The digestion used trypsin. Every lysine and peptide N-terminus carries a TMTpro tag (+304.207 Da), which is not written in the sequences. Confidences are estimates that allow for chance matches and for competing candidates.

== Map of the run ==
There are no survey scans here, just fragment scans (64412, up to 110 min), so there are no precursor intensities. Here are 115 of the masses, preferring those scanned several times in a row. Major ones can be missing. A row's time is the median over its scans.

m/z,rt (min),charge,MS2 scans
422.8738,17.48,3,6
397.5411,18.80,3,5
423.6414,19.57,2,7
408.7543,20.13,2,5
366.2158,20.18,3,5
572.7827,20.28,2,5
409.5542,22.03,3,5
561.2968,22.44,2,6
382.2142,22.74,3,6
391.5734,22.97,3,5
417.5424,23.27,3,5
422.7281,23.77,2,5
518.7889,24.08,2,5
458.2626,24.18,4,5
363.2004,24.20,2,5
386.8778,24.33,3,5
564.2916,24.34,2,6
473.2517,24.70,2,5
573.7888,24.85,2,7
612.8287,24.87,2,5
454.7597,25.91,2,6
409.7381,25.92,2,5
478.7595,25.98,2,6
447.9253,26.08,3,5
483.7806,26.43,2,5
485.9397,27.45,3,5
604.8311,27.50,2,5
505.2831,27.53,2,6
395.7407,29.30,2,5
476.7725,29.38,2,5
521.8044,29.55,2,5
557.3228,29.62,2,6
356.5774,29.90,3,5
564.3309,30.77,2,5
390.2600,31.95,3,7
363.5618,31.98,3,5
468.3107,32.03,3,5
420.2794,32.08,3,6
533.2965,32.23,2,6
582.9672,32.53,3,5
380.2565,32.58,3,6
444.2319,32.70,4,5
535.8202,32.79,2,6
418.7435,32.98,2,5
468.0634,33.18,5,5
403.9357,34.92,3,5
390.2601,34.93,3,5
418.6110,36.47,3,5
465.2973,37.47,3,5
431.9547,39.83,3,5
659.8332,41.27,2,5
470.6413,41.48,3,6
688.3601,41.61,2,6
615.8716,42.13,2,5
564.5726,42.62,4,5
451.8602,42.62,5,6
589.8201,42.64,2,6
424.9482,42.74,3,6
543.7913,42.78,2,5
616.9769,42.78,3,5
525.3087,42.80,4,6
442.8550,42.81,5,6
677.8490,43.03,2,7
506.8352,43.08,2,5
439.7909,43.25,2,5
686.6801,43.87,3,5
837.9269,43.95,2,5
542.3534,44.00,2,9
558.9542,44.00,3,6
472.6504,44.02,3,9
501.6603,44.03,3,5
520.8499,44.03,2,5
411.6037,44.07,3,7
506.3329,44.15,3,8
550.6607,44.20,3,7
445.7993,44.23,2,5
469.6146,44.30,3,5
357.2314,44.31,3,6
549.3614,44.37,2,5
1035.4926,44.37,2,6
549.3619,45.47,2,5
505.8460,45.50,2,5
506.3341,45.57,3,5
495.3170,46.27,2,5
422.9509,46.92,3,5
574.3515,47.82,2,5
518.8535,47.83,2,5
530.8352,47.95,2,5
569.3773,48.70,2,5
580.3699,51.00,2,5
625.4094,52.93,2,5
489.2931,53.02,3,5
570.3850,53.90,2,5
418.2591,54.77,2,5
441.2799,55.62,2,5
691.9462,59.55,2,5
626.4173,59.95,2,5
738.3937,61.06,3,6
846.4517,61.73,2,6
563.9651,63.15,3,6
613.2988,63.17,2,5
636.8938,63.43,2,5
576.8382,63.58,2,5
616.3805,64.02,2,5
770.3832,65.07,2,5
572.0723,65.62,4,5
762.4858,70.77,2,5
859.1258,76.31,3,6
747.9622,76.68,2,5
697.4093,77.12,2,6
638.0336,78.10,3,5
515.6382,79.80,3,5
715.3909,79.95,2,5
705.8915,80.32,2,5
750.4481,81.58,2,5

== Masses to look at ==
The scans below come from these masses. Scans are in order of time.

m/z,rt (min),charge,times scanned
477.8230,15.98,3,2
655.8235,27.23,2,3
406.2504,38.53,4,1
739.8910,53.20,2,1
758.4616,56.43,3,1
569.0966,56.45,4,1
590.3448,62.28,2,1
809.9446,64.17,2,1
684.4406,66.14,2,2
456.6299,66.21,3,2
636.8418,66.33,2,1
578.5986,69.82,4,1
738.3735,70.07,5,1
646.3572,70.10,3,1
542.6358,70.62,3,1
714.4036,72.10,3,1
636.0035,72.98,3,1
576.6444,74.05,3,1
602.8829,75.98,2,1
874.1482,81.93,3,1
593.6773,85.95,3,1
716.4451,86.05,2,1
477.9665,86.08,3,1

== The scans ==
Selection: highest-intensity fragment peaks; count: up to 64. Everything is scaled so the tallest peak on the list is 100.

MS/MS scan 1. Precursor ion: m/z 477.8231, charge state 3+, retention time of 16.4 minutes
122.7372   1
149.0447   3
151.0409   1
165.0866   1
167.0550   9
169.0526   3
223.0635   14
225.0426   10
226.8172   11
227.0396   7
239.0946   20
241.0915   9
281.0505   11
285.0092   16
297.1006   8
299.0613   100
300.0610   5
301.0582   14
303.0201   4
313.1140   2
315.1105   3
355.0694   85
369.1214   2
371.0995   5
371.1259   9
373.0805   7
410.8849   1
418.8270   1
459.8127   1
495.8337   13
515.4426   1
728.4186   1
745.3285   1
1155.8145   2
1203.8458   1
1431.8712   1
Peak assignments: none made
ID: unassigned

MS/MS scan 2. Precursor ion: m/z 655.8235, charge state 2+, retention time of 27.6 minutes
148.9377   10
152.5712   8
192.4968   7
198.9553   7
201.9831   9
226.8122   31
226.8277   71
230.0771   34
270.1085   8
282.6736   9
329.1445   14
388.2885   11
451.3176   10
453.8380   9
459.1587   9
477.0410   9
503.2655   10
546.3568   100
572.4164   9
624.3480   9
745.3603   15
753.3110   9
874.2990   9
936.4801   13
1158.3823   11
Peak assignments: none made
ID: not identified

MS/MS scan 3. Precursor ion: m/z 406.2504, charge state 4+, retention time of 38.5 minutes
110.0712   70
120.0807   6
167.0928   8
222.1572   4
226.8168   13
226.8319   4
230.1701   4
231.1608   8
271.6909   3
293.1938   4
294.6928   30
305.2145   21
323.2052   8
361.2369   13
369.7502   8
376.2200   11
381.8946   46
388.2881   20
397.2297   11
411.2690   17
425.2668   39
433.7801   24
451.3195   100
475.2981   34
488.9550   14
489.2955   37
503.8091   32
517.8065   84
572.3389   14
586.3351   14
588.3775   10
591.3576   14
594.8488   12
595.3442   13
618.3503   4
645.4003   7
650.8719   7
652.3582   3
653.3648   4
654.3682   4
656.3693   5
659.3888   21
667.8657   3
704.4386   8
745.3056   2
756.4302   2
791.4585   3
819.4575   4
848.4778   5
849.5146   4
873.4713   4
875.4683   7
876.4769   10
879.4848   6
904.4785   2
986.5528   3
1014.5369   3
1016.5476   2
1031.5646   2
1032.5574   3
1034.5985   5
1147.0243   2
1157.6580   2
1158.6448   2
Peak assignments:
451.32: y1
517.81: b6^2
110.07: H immonium
425.27: b4^2
489.30: b5^2
294.69: y2^2
305.21: cleaved tag
591.36: b2-17
586.34: b7^2
361.24: b3^2
588.38: y2
231.16: b1^2
704.44: b3-17
323.21: y3^2
645.40: y3
120.08: F immonium
1034.60: b6
756.43: y4-17
ID: RFIQQGHK (99%)

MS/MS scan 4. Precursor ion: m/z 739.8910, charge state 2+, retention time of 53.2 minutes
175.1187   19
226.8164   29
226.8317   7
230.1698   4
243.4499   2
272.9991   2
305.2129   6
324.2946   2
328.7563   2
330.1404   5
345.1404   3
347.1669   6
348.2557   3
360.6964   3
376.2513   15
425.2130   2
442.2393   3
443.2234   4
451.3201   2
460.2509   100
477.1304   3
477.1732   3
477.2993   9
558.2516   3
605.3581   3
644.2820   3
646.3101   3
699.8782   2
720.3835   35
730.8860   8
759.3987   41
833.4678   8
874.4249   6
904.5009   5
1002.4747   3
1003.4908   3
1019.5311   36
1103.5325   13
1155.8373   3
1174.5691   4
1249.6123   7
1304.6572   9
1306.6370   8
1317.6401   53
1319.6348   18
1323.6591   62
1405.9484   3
Peak assignments:
460.25: y4
759.40: y7
1019.53: b7
720.38: b4
175.12: y1
376.25: b1
1103.53: y10
1304.66: b10
477.30: b2
730.89: p-18^2
833.47: b5
305.21: cleaved tag
874.42: y8
347.17: y3
904.50: b6
330.14: y3-17
443.22: y4-17
646.31: y6
605.36: b3
345.14: internal TQD
1002.47: y9
558.25: y5-17
348.26: a1
442.24: y4-18
ID: ATQDLADIGDR (99%)

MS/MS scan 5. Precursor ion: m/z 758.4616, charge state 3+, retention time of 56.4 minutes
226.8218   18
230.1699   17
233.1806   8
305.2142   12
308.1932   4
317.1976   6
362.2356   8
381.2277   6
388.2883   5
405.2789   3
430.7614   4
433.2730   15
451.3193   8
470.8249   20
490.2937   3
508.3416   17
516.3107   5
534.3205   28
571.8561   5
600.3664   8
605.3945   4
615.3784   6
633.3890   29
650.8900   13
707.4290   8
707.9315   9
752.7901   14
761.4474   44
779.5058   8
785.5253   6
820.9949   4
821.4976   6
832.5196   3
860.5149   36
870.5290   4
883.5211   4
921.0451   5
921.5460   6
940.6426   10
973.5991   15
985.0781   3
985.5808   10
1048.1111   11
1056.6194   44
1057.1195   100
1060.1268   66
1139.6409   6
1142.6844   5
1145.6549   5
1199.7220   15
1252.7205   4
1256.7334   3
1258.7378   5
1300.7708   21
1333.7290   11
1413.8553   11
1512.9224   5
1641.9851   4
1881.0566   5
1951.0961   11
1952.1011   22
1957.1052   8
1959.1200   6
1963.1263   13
Peak assignments:
761.45: b5
860.51: b6
633.39: b4
534.32: b3
1300.77: y7
470.82: y3^2
508.34: y2
433.27: b2
1199.72: y6
973.60: b7
752.79: p-17^3
650.89: y7^2
305.21: cleaved tag
1413.86: y8
1333.73: b11
940.64: y3
707.93: y8^2 13C
600.37: y6^2
362.24: b1
707.43: y8^2
451.32: y1
821.50: y10^2 13C
921.55: y12^2 13C
615.38: b4-18
1512.92: y9
571.86: y5^2
516.31: b3-18
921.05: y12^2
870.53: y11^2
883.52: b12^2
820.99: y10^2
605.39: a4
405.28: a2
832.52: a6
ID: GATVQVITGSDKGK (99%)

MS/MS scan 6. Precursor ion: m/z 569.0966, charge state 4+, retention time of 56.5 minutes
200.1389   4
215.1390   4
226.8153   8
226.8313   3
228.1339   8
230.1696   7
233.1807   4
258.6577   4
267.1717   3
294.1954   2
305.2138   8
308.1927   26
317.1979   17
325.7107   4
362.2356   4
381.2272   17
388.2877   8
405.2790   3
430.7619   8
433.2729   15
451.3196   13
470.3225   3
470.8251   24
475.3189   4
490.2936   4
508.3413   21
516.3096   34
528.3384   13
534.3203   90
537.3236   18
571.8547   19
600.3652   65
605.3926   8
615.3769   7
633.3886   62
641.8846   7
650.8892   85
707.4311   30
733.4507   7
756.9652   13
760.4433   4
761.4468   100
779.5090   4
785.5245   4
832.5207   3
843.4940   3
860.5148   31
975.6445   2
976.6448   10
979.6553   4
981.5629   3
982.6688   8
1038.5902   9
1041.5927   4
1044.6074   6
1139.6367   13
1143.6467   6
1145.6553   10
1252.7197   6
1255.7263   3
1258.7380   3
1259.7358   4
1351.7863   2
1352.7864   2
The same neutral mass as scan 5, at another charge and at about the same time. Recurring here: that scan's b6, y1, y2, y3^2, y5^2, y6^2, y7^2 and y8^2.
Peak assignments:
761.45: b5
534.32: b3
650.89: y7^2
600.37: y6^2
633.39: b4
516.31: b3-18
860.51: b6
707.43: y8^2
470.83: y3^2
508.34: y2
571.85: y5^2
433.27: b2
528.34: y4^2
451.32: y1
756.97: y9^2
228.13: internal VQ
305.21: cleaved tag
605.39: a4
733.45: a5
641.88: y7-18^2
615.38: b4-18
362.24: b1
215.14: internal IT
200.14: internal VQ-28
843.49: b6-17
832.52: a6
405.28: a2
ID: GATVQVITGSDKGK (99%)

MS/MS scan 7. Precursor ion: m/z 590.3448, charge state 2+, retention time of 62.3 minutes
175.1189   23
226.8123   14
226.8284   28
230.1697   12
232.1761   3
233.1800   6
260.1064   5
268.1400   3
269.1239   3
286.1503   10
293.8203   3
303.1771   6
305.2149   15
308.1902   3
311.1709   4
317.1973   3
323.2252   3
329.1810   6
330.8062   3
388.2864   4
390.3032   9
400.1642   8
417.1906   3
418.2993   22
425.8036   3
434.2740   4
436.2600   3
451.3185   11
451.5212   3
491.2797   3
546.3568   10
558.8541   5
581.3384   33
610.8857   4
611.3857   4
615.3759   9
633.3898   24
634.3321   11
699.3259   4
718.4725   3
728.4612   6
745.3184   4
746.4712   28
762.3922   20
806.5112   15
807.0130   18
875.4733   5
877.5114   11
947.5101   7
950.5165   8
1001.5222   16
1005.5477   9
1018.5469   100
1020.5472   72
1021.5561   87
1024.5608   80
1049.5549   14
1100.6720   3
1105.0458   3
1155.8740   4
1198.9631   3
Peak assignments:
581.34: p-18^2
746.47: b4
633.39: b3
175.12: y1
418.30: b1
762.39: y6
305.21: cleaved tag
877.51: b5
634.33: y5
286.15: y2-17
546.36: b2
390.30: a1
615.38: b3-18
303.18: y2
728.46: b4-18
329.18: internal QSL
311.17: internal QSL-18
417.19: y3-17
718.47: a4
ID: IQSLMQR (99%)

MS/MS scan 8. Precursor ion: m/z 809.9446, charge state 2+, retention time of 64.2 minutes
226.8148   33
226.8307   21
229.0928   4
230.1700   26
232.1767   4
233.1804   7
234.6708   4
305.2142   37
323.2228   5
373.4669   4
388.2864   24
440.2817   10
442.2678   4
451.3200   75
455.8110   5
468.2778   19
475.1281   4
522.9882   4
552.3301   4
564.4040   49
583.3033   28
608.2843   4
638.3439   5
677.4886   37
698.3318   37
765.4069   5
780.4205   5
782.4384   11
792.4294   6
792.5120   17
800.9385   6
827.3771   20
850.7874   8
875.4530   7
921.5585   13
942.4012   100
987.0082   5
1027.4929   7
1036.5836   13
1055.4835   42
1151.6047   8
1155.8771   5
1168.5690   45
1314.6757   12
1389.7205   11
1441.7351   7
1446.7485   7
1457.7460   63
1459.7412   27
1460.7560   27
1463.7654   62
Peak assignments:
942.40: b5
451.32: y1
564.40: y2
1168.57: b7
1055.48: b6
677.49: y3
698.33: b3
305.21: cleaved tag
583.30: b2
827.38: b4
468.28: b1
792.51: y4
921.56: y5
1036.58: y6
440.28: a1
1151.60: y7
1027.49: a6
800.94: p-18^2
475.13: internal DDED
ID: YDDEDILK (99%)

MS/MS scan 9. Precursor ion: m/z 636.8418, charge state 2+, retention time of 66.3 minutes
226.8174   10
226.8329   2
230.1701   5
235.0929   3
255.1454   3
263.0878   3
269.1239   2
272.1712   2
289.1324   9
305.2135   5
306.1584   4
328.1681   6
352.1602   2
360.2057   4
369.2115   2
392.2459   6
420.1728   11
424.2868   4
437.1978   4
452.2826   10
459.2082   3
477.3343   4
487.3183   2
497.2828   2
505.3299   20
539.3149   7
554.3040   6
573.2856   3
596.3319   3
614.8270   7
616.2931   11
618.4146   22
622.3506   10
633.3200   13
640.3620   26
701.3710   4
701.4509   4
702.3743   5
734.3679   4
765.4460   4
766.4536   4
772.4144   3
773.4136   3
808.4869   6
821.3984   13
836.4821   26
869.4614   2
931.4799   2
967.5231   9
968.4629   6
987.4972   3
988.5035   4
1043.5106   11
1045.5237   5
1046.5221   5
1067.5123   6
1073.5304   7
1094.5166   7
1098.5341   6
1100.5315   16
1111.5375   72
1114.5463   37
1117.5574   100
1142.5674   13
Peak assignments:
640.36: b3
836.48: b5
633.32: y5
821.40: y7
420.17: y3-17
616.29: y5-17
452.28: b1
622.35: b3-18
967.52: b6
289.13: y2-17
539.31: b2
328.17: internal PVM
808.49: a5
305.21: cleaved tag
734.37: y6
306.16: y2
437.20: y3
424.29: a1
459.21: internal PVMM
ID: FSTPVMMR (99%)
Another precursor seems to contribute: SILM[Oxidation]PGGGTAFGPQPR/3 at m/z 636.01, with y2 272.17, y4 497.28, b2 505.33, y5 554.30, b3 618.41, y6 701.37, b4 765.45, y7 772.41, y10 987.50

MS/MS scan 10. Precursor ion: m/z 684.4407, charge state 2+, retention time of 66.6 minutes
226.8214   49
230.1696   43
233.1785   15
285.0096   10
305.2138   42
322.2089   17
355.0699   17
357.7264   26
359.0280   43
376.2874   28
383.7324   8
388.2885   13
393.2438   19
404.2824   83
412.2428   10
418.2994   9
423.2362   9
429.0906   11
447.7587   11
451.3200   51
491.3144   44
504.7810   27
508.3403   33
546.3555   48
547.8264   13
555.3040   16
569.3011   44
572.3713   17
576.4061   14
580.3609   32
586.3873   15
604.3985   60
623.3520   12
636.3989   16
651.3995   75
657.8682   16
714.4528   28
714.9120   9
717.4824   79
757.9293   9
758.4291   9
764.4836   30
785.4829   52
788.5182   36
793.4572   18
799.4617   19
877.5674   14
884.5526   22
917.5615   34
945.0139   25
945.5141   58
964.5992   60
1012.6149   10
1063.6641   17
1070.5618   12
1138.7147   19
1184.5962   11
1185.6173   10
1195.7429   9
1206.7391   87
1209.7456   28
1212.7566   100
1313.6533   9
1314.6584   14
Peak assignments:
404.28: b1
717.48: b4
651.40: y3
604.40: b3
964.60: y6
451.32: y1
491.31: b2
305.21: cleaved tag
788.52: b5
917.56: b6
580.36: y2
764.48: y4
376.29: a1
586.39: b3-18
576.41: a3
877.57: y5
ID: VSLIAEK (99%)
Another precursor seems to contribute: KENNYGLSITFR/3 at m/z 684.06, with y3 423.24, y5 623.35, y7 793.46, y9 1070.56, y11 1313.65

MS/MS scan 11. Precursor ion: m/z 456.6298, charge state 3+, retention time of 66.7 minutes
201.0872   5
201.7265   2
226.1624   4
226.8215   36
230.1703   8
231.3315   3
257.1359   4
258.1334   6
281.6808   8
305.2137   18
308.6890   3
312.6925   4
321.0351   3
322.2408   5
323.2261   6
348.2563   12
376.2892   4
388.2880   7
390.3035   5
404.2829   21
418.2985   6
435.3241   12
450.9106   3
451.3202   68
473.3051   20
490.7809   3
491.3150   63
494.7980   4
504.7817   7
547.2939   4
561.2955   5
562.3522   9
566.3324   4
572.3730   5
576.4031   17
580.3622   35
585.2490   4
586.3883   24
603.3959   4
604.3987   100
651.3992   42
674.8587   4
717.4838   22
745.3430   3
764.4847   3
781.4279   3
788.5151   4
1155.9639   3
Same neutral mass as scan 10, at another charge and at about the same time. The peaks in common include that scan's b2, b3, b4, b5, y1, y2, y3 and y4.
Peak assignments:
604.40: b3
451.32: y1
491.32: b2
651.40: y3
580.36: y2
586.39: b3-18
717.48: b4
404.28: b1
473.31: b2-18
305.21: cleaved tag
576.40: a3
562.35: y2-18
281.68: y2-18^2
201.09: internal AE
788.52: b5
226.16: y1^2
376.29: a1
764.48: y4
ID: VSLIAEK (99%)

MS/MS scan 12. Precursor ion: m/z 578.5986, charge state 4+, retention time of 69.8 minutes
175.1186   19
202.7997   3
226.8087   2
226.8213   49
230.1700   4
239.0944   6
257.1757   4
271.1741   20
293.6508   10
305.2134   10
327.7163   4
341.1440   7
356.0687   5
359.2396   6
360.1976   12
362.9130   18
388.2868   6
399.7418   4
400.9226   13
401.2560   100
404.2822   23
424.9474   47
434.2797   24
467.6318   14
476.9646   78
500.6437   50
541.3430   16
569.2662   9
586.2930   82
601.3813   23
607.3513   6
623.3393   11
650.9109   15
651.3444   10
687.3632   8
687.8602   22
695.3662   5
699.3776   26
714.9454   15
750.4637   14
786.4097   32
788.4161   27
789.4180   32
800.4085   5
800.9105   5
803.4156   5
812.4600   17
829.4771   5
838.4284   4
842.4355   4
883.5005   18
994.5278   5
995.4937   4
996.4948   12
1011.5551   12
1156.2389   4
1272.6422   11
Peak assignments:
401.26: b5^3
586.29: y5
476.96: b7^3
500.64: b8^3
699.38: y6
434.28: b6^3
601.38: b5^2
404.28: b1
271.17: b2^2
175.12: y1
883.50: y8
362.91: b4^3
812.46: y7
541.34: b2
650.91: b6^2
714.95: b7^2
750.46: b8^2
1011.56: y9
360.20: y3
305.21: cleaved tag
293.65: y5^2
569.27: y5-17
341.14: internal PEN
829.48: y12^2
994.53: y9-17
327.72: b3^2
ID: VHLKDVQALLPENAR (99%)

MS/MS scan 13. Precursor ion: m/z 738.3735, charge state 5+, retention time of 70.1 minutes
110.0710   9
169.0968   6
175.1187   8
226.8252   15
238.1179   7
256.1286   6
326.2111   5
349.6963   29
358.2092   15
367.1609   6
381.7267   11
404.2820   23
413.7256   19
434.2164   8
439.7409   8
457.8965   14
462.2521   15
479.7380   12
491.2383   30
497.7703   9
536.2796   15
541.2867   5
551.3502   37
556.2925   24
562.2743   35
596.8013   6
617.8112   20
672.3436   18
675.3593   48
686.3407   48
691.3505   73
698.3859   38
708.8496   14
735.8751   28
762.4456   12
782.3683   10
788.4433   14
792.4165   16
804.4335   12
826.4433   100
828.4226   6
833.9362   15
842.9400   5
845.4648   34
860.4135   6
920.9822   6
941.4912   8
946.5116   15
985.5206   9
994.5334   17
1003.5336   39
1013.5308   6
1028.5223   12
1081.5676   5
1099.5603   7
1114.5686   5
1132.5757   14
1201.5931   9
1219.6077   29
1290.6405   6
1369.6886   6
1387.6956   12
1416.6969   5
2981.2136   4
Peak assignments:
691.35: y5
686.34: b9^2
735.88: b10^2
617.81: b8^2
792.42: b11^2
833.94: b12-18^2
536.28: b7^2
457.90: b9^3
708.85: y12^2
479.74: b6^2
1028.52: y8
804.43: y6
782.37: y13^2
110.07: H immonium
175.12: y1
941.49: y7
1099.56: y9
920.98: b14^2
1013.53: b16^2
860.41: y15^2
842.94: b12^2
1416.70: y12
ID: GWTDGHLYHVITVGQGVM[Oxidation]GPYASHIPQQYR (99%)
Another precursor seems to contribute: VFM[Oxidation]QPASEGTGIIAGGAMR/3 at m/z 738.38, with y4 434.22, y5 491.24, b2 551.35, y6 562.27, y7 675.36, b3 698.39, y8 788.44, b4 826.44, y9 845.46, y10 946.51, b6 994.53, y11 1003.53, b7 1081.57, y12 1132.58, y13 1219.61, y14 1290.64, y15 1387.70

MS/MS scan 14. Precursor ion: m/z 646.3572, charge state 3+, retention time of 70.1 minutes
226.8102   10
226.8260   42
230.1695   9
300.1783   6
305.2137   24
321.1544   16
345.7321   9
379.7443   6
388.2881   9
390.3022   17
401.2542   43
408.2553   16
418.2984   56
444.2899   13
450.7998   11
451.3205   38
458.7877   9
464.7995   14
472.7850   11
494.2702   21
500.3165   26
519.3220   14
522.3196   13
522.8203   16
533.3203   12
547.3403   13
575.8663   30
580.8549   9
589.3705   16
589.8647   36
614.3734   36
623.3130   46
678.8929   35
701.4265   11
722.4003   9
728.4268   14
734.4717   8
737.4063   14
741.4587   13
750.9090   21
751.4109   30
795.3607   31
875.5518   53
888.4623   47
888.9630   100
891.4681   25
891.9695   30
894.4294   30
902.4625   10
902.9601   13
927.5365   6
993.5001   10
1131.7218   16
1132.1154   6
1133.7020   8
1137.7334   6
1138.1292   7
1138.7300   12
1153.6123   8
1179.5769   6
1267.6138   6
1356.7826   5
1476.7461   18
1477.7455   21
Peak assignments:
623.31: y5
795.36: y7
894.43: y8
751.41: b11^2 13C
305.21: cleaved tag
750.91: b11^2
494.27: y4
1477.75: y13 13C
1476.75: y13
321.15: y2-17
522.82: b6^2 13C
522.32: b6^2
741.46: b4-17
472.79: b5^2
993.50: y9
722.40: b10^2
927.54: b5-17
1179.58: y10
379.74: b4^2
ID: RPLSWVVGDQ[Deamidated]GVYR (99%)

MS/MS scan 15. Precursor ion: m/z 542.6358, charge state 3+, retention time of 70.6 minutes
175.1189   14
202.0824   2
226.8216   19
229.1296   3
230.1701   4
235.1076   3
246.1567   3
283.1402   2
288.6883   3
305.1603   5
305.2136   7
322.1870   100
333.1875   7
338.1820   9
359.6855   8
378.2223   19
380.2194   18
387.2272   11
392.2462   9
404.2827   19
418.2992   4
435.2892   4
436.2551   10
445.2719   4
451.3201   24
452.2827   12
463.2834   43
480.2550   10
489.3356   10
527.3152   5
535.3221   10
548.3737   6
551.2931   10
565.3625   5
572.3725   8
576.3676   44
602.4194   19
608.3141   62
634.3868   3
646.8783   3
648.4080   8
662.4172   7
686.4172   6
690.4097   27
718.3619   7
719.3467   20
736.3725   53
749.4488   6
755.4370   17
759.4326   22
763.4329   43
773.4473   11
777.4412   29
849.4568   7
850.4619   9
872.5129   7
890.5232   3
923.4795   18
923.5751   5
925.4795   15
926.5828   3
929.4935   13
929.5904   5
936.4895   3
Peak assignments:
608.31: y6
736.37: y7
576.37: b3
463.28: b2
777.44: b5
690.41: b4
759.43: b5-18
719.35: y7-17
175.12: y1
480.26: y4
551.29: y5
392.25: b1
359.69: y7-18^2
305.21: cleaved tag
872.51: b6-18
662.42: a4
333.19: y3
718.36: y7-18
849.46: y8
749.45: a5
548.37: a3
435.29: a2
445.27: b2-18
936.49: y9
229.13: y2-17
235.11: internal FS
890.52: b6
246.16: y2
202.08: internal NS
ID: SALNSLQGAFSAR (99%)

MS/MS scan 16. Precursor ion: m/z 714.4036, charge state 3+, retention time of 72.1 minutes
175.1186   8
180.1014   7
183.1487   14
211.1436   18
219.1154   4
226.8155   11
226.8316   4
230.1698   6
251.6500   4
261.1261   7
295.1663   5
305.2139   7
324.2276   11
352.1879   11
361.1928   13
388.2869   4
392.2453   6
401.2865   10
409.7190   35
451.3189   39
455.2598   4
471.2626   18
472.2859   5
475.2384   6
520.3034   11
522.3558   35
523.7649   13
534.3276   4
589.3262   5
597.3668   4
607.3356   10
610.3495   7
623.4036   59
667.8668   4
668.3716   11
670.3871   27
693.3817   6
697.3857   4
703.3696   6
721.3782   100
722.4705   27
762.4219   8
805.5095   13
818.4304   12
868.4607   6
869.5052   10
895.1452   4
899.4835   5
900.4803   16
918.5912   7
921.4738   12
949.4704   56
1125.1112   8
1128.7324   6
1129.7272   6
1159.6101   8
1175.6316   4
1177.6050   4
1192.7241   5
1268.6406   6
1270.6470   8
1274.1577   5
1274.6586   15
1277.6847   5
Peak assignments:
721.38: b4
623.40: y3
949.47: b6
451.32: y1
522.36: y2
722.47: y4
211.14: internal PI
471.26: internal PIIM[Oxidation]
183.15: internal PI-28
805.51: y5-64
818.43: b5
921.47: a6
324.23: internal PII
520.30: b2
869.51: y5
607.34: b3
1159.61: b8
261.13: internal IM[Oxidation]
305.21: cleaved tag
918.59: y6-64
1129.73: y8-64 13C
703.37: b4-18
1128.73: y8-64
392.25: b1
693.38: a4
589.33: b3-18
1192.72: y8
ID: SQSNPMPIIM[Oxidation]VTAK (99%)

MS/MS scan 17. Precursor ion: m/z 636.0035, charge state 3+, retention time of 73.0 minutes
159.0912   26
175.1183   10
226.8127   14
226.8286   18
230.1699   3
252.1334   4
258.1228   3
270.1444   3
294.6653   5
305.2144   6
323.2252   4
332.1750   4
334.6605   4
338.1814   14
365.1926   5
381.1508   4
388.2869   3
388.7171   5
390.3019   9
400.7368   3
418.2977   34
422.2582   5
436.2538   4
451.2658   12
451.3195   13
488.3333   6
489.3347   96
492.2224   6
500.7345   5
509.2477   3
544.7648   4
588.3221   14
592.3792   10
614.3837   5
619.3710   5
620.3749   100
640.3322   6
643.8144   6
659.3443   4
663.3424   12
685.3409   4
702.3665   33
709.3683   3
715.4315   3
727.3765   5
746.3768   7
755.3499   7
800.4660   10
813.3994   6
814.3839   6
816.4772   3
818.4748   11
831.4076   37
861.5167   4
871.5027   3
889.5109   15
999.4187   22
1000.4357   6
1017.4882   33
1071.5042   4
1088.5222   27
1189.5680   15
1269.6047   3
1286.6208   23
Peak assignments:
620.37: b3
489.33: b2
831.41: y6
418.30: b1
1017.49: y7
702.37: y5
1088.52: y8
159.09: W immonium
1286.62: y10
889.51: b6
1189.57: y9
588.32: y4
338.18: y2
451.27: y3
818.47: b5
175.12: y1
592.38: a3
800.47: b5-18
390.30: a1
813.40: y6-18
814.38: y6-17
643.81: y10^2
305.21: cleaved tag
294.67: y4^2
500.73: y7-17^2
365.19: internal NHI
381.15: internal ENH
252.13: internal PTA-18
861.52: a6
544.76: y8^2
1071.50: y8-17
685.34: y5-17
871.50: b6-18
258.12: internal AW
509.25: y7^2
1269.60: y10-17
270.14: internal PTA
ID: IAMPTAWENHIYR (99%)

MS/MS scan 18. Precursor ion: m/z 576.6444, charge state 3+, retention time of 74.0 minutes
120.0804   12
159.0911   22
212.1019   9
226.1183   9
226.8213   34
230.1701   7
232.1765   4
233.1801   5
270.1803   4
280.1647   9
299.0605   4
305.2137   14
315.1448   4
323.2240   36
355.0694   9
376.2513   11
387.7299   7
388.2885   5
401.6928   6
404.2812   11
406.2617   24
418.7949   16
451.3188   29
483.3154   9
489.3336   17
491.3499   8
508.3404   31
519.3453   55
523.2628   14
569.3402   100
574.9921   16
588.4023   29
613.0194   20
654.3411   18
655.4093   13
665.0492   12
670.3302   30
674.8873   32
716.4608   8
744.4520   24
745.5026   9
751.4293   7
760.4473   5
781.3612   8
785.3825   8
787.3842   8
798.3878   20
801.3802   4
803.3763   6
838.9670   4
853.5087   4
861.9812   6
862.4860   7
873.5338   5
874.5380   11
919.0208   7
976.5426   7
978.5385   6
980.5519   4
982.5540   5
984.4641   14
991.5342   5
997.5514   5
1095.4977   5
Peak assignments:
519.35: b2
670.33: y5
588.40: a3
406.26: b1
744.45: b4
159.09: W immonium
798.39: y6
523.26: y4
984.46: y7
305.21: cleaved tag
120.08: F immonium
491.35: a2
716.46: a4
781.36: y6-17
1095.50: y8-17
ID: TLPQWQFGYQR (95%)
Another precursor seems to contribute: ALVVGEPTFGK/3 at m/z 576.02, with y1 451.32, b2 489.33, y2 508.34, y3 655.41, y5 853.51, b6 873.53, y6 982.55

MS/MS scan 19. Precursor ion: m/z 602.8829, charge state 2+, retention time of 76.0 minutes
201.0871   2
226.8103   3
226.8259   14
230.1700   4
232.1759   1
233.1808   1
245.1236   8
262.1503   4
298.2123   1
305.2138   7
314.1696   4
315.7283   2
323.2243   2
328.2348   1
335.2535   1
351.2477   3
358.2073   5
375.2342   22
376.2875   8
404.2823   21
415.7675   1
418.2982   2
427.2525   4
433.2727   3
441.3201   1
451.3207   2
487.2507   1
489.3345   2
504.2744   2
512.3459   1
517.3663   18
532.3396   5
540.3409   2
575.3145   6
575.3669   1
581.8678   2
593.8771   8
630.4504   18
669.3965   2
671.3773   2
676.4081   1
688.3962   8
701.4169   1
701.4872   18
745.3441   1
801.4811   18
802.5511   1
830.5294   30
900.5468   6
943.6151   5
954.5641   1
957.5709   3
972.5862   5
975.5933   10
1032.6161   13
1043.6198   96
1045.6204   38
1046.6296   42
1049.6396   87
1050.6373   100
Peak assignments:
830.53: b5
375.23: y3
404.28: b1
630.45: b3
517.37: b2
801.48: y7
701.49: b4
245.12: y2-17
688.40: y6
593.88: p-18^2
376.29: a1
305.21: cleaved tag
575.31: y5
943.62: b6
358.21: y3-17
427.25: internal ILAE
262.15: y2
314.17: internal LAE
504.27: y4
671.38: y6-17
487.25: y4-17
298.21: internal ILA
ID: VILAELSR (99%)

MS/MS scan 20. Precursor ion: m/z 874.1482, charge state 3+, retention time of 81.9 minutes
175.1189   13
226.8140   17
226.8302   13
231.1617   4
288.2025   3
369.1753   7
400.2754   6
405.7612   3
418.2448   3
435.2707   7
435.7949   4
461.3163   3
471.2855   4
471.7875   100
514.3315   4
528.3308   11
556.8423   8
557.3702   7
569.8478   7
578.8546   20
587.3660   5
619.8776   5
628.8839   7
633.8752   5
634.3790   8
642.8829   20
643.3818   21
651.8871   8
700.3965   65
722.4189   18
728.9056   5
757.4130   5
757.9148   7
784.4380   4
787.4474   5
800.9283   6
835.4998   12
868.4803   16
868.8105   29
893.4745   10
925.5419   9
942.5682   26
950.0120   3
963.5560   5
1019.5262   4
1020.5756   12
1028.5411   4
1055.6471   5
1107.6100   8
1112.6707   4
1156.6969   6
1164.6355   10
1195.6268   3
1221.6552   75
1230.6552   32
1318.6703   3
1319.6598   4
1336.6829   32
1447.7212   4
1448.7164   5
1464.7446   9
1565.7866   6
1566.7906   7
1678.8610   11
Peak assignments:
471.79: b6^2
1221.66: y12
700.40: b10^2
1336.68: y13
868.81: p-17^3 13C
942.57: b6
643.38: b9^2 13C
642.88: b9^2
578.85: b8^2
722.42: y6
868.48: p-17^3
175.12: y1
835.50: y7
1020.58: y9
1678.86: y16
528.33: b7^2
1164.64: y11
893.47: b15^2
925.54: b6-17
1464.74: y14
1107.61: y10
1566.79: y15 13C
757.91: b12^2 13C
369.18: internal PGVD
557.37: b2-17
569.85: b8-18^2
435.27: y3
1156.70: b8
1565.79: y15
800.93: b13^2
757.41: b12^2
963.56: y8
728.91: b11^2
633.88: b9-18^2
1448.72: y14-17 13C
1055.65: b7
1028.54: b18-17^2
1319.66: y13-17
231.16: b1^2
1447.72: y14-17
418.24: y3-17
288.20: y2
461.32: b1
950.01: b16^2
405.76: b5-17^2
1318.67: y13-18
ID: RLPGVDITQN[Deamidated]GGSGQLSSIFIR (99%)

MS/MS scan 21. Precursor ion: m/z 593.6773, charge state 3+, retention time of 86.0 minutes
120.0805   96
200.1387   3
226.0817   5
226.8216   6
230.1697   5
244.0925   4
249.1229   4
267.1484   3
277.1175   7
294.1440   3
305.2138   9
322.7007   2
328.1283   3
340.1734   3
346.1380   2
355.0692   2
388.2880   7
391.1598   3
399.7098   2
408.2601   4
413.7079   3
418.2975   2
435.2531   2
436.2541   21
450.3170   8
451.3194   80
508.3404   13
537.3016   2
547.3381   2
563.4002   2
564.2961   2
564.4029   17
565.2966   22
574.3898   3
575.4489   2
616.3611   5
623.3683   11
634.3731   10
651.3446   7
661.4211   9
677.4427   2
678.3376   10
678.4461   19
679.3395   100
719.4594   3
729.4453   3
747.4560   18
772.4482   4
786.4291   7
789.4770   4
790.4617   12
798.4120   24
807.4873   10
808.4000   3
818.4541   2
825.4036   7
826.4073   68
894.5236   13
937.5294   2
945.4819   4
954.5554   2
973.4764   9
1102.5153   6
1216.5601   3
Peak assignments:
120.08: F immonium
451.32: y1
747.46: b4
508.34: y2
894.52: b5
623.37: y3
634.37: b3
305.21: cleaved tag
786.43: y4
616.36: b3-18
729.45: b4-18
719.46: a4
547.34: b2
418.30: b1
ID: IESLFVYDGK (99%)

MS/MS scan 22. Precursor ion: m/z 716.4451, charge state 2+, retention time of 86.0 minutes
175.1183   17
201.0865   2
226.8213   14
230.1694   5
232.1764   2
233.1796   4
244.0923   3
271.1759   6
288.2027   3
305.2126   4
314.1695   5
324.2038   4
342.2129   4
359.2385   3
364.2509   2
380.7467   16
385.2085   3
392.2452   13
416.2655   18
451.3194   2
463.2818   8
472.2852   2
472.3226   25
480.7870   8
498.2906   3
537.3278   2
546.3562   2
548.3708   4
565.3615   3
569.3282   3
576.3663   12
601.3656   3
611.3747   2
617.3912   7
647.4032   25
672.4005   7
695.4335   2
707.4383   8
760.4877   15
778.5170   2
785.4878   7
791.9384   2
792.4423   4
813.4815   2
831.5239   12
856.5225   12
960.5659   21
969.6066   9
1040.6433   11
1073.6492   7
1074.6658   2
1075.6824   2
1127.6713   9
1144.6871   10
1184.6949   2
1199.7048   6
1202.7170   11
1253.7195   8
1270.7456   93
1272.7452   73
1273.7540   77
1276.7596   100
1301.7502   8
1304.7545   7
Peak assignments:
647.40: b4
472.32: y4
960.57: b7
175.12: y1
760.49: b5
392.25: b1
831.52: b6
576.37: b3
856.52: y8
1040.64: y10
1144.69: b9
969.61: y9
463.28: b2
707.44: p-18^2
1073.65: b8
672.40: y6
785.49: y7
271.18: y2-17
314.17: internal LAE
548.37: a3
342.21: y3-17
305.21: cleaved tag
359.24: y3
601.37: y5
288.20: y2
385.21: internal ALAE
364.25: a1
ID: SALALAELAIR (99%)

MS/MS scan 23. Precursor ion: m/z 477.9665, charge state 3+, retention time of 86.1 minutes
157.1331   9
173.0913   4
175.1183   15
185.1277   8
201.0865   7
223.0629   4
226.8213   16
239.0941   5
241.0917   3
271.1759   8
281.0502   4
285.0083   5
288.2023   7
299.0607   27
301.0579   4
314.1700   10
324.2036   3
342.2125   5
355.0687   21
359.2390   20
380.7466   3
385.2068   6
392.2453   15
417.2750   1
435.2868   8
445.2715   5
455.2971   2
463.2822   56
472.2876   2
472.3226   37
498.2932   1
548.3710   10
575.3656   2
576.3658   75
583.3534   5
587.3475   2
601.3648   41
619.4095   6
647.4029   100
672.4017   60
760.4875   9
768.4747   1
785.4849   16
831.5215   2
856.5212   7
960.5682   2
The same neutral mass as scan 22, at another charge and at about the same time. Recurring here: scan 22's y1, y2, y3, y4, y5, y6, y7 and y8.
Peak assignments:
647.40: b4
576.37: b3
672.40: y6
463.28: b2
601.36: y5
472.32: y4
359.24: y3
785.48: y7
175.12: y1
392.25: b1
314.17: internal LAE
548.37: a3
760.49: b5
157.13: internal AL-28
185.13: internal AL
435.29: a2
271.18: y2-17
856.52: y8
201.09: internal AE
288.20: y2
619.41: a4
385.21: internal ALAE
583.35: y5-18
342.21: y3-17
445.27: b2-18
173.09: internal AE-28
455.30: y4-17
831.52: b6
960.57: b7
472.29: p-17^3
ID: SALALAELAIR (99%)

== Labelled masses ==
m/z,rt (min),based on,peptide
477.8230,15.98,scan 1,unknown
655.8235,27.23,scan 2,unknown
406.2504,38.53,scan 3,RFIQQGHK
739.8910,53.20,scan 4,ATQDLADIGDR
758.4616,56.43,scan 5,GATVQVITGSDKGK
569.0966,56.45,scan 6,GATVQVITGSDKGK
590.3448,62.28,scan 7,IQSLMQR
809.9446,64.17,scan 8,YDDEDILK
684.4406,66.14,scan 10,VSLIAEK
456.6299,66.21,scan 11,VSLIAEK
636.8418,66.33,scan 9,FSTPVMMR
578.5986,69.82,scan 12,VHLKDVQALLPENAR
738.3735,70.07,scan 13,GWTDGHLYHVITVGQGVM[Oxidation]GPYASHIPQQYR
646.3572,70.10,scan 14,RPLSWVVGDQ[Deamidated]GVYR
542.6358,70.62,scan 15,SALNSLQGAFSAR
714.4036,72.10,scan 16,SQSNPMPIIM[Oxidation]VTAK
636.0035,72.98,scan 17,IAMPTAWENHIYR
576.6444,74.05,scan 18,TLPQWQFGYQR
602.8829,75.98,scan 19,VILAELSR
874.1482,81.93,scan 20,RLPGVDITQN[Deamidated]GGSGQLSSIFIR
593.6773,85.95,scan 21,IESLFVYDGK
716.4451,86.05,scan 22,SALALAELAIR
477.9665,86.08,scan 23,SALALAELAIR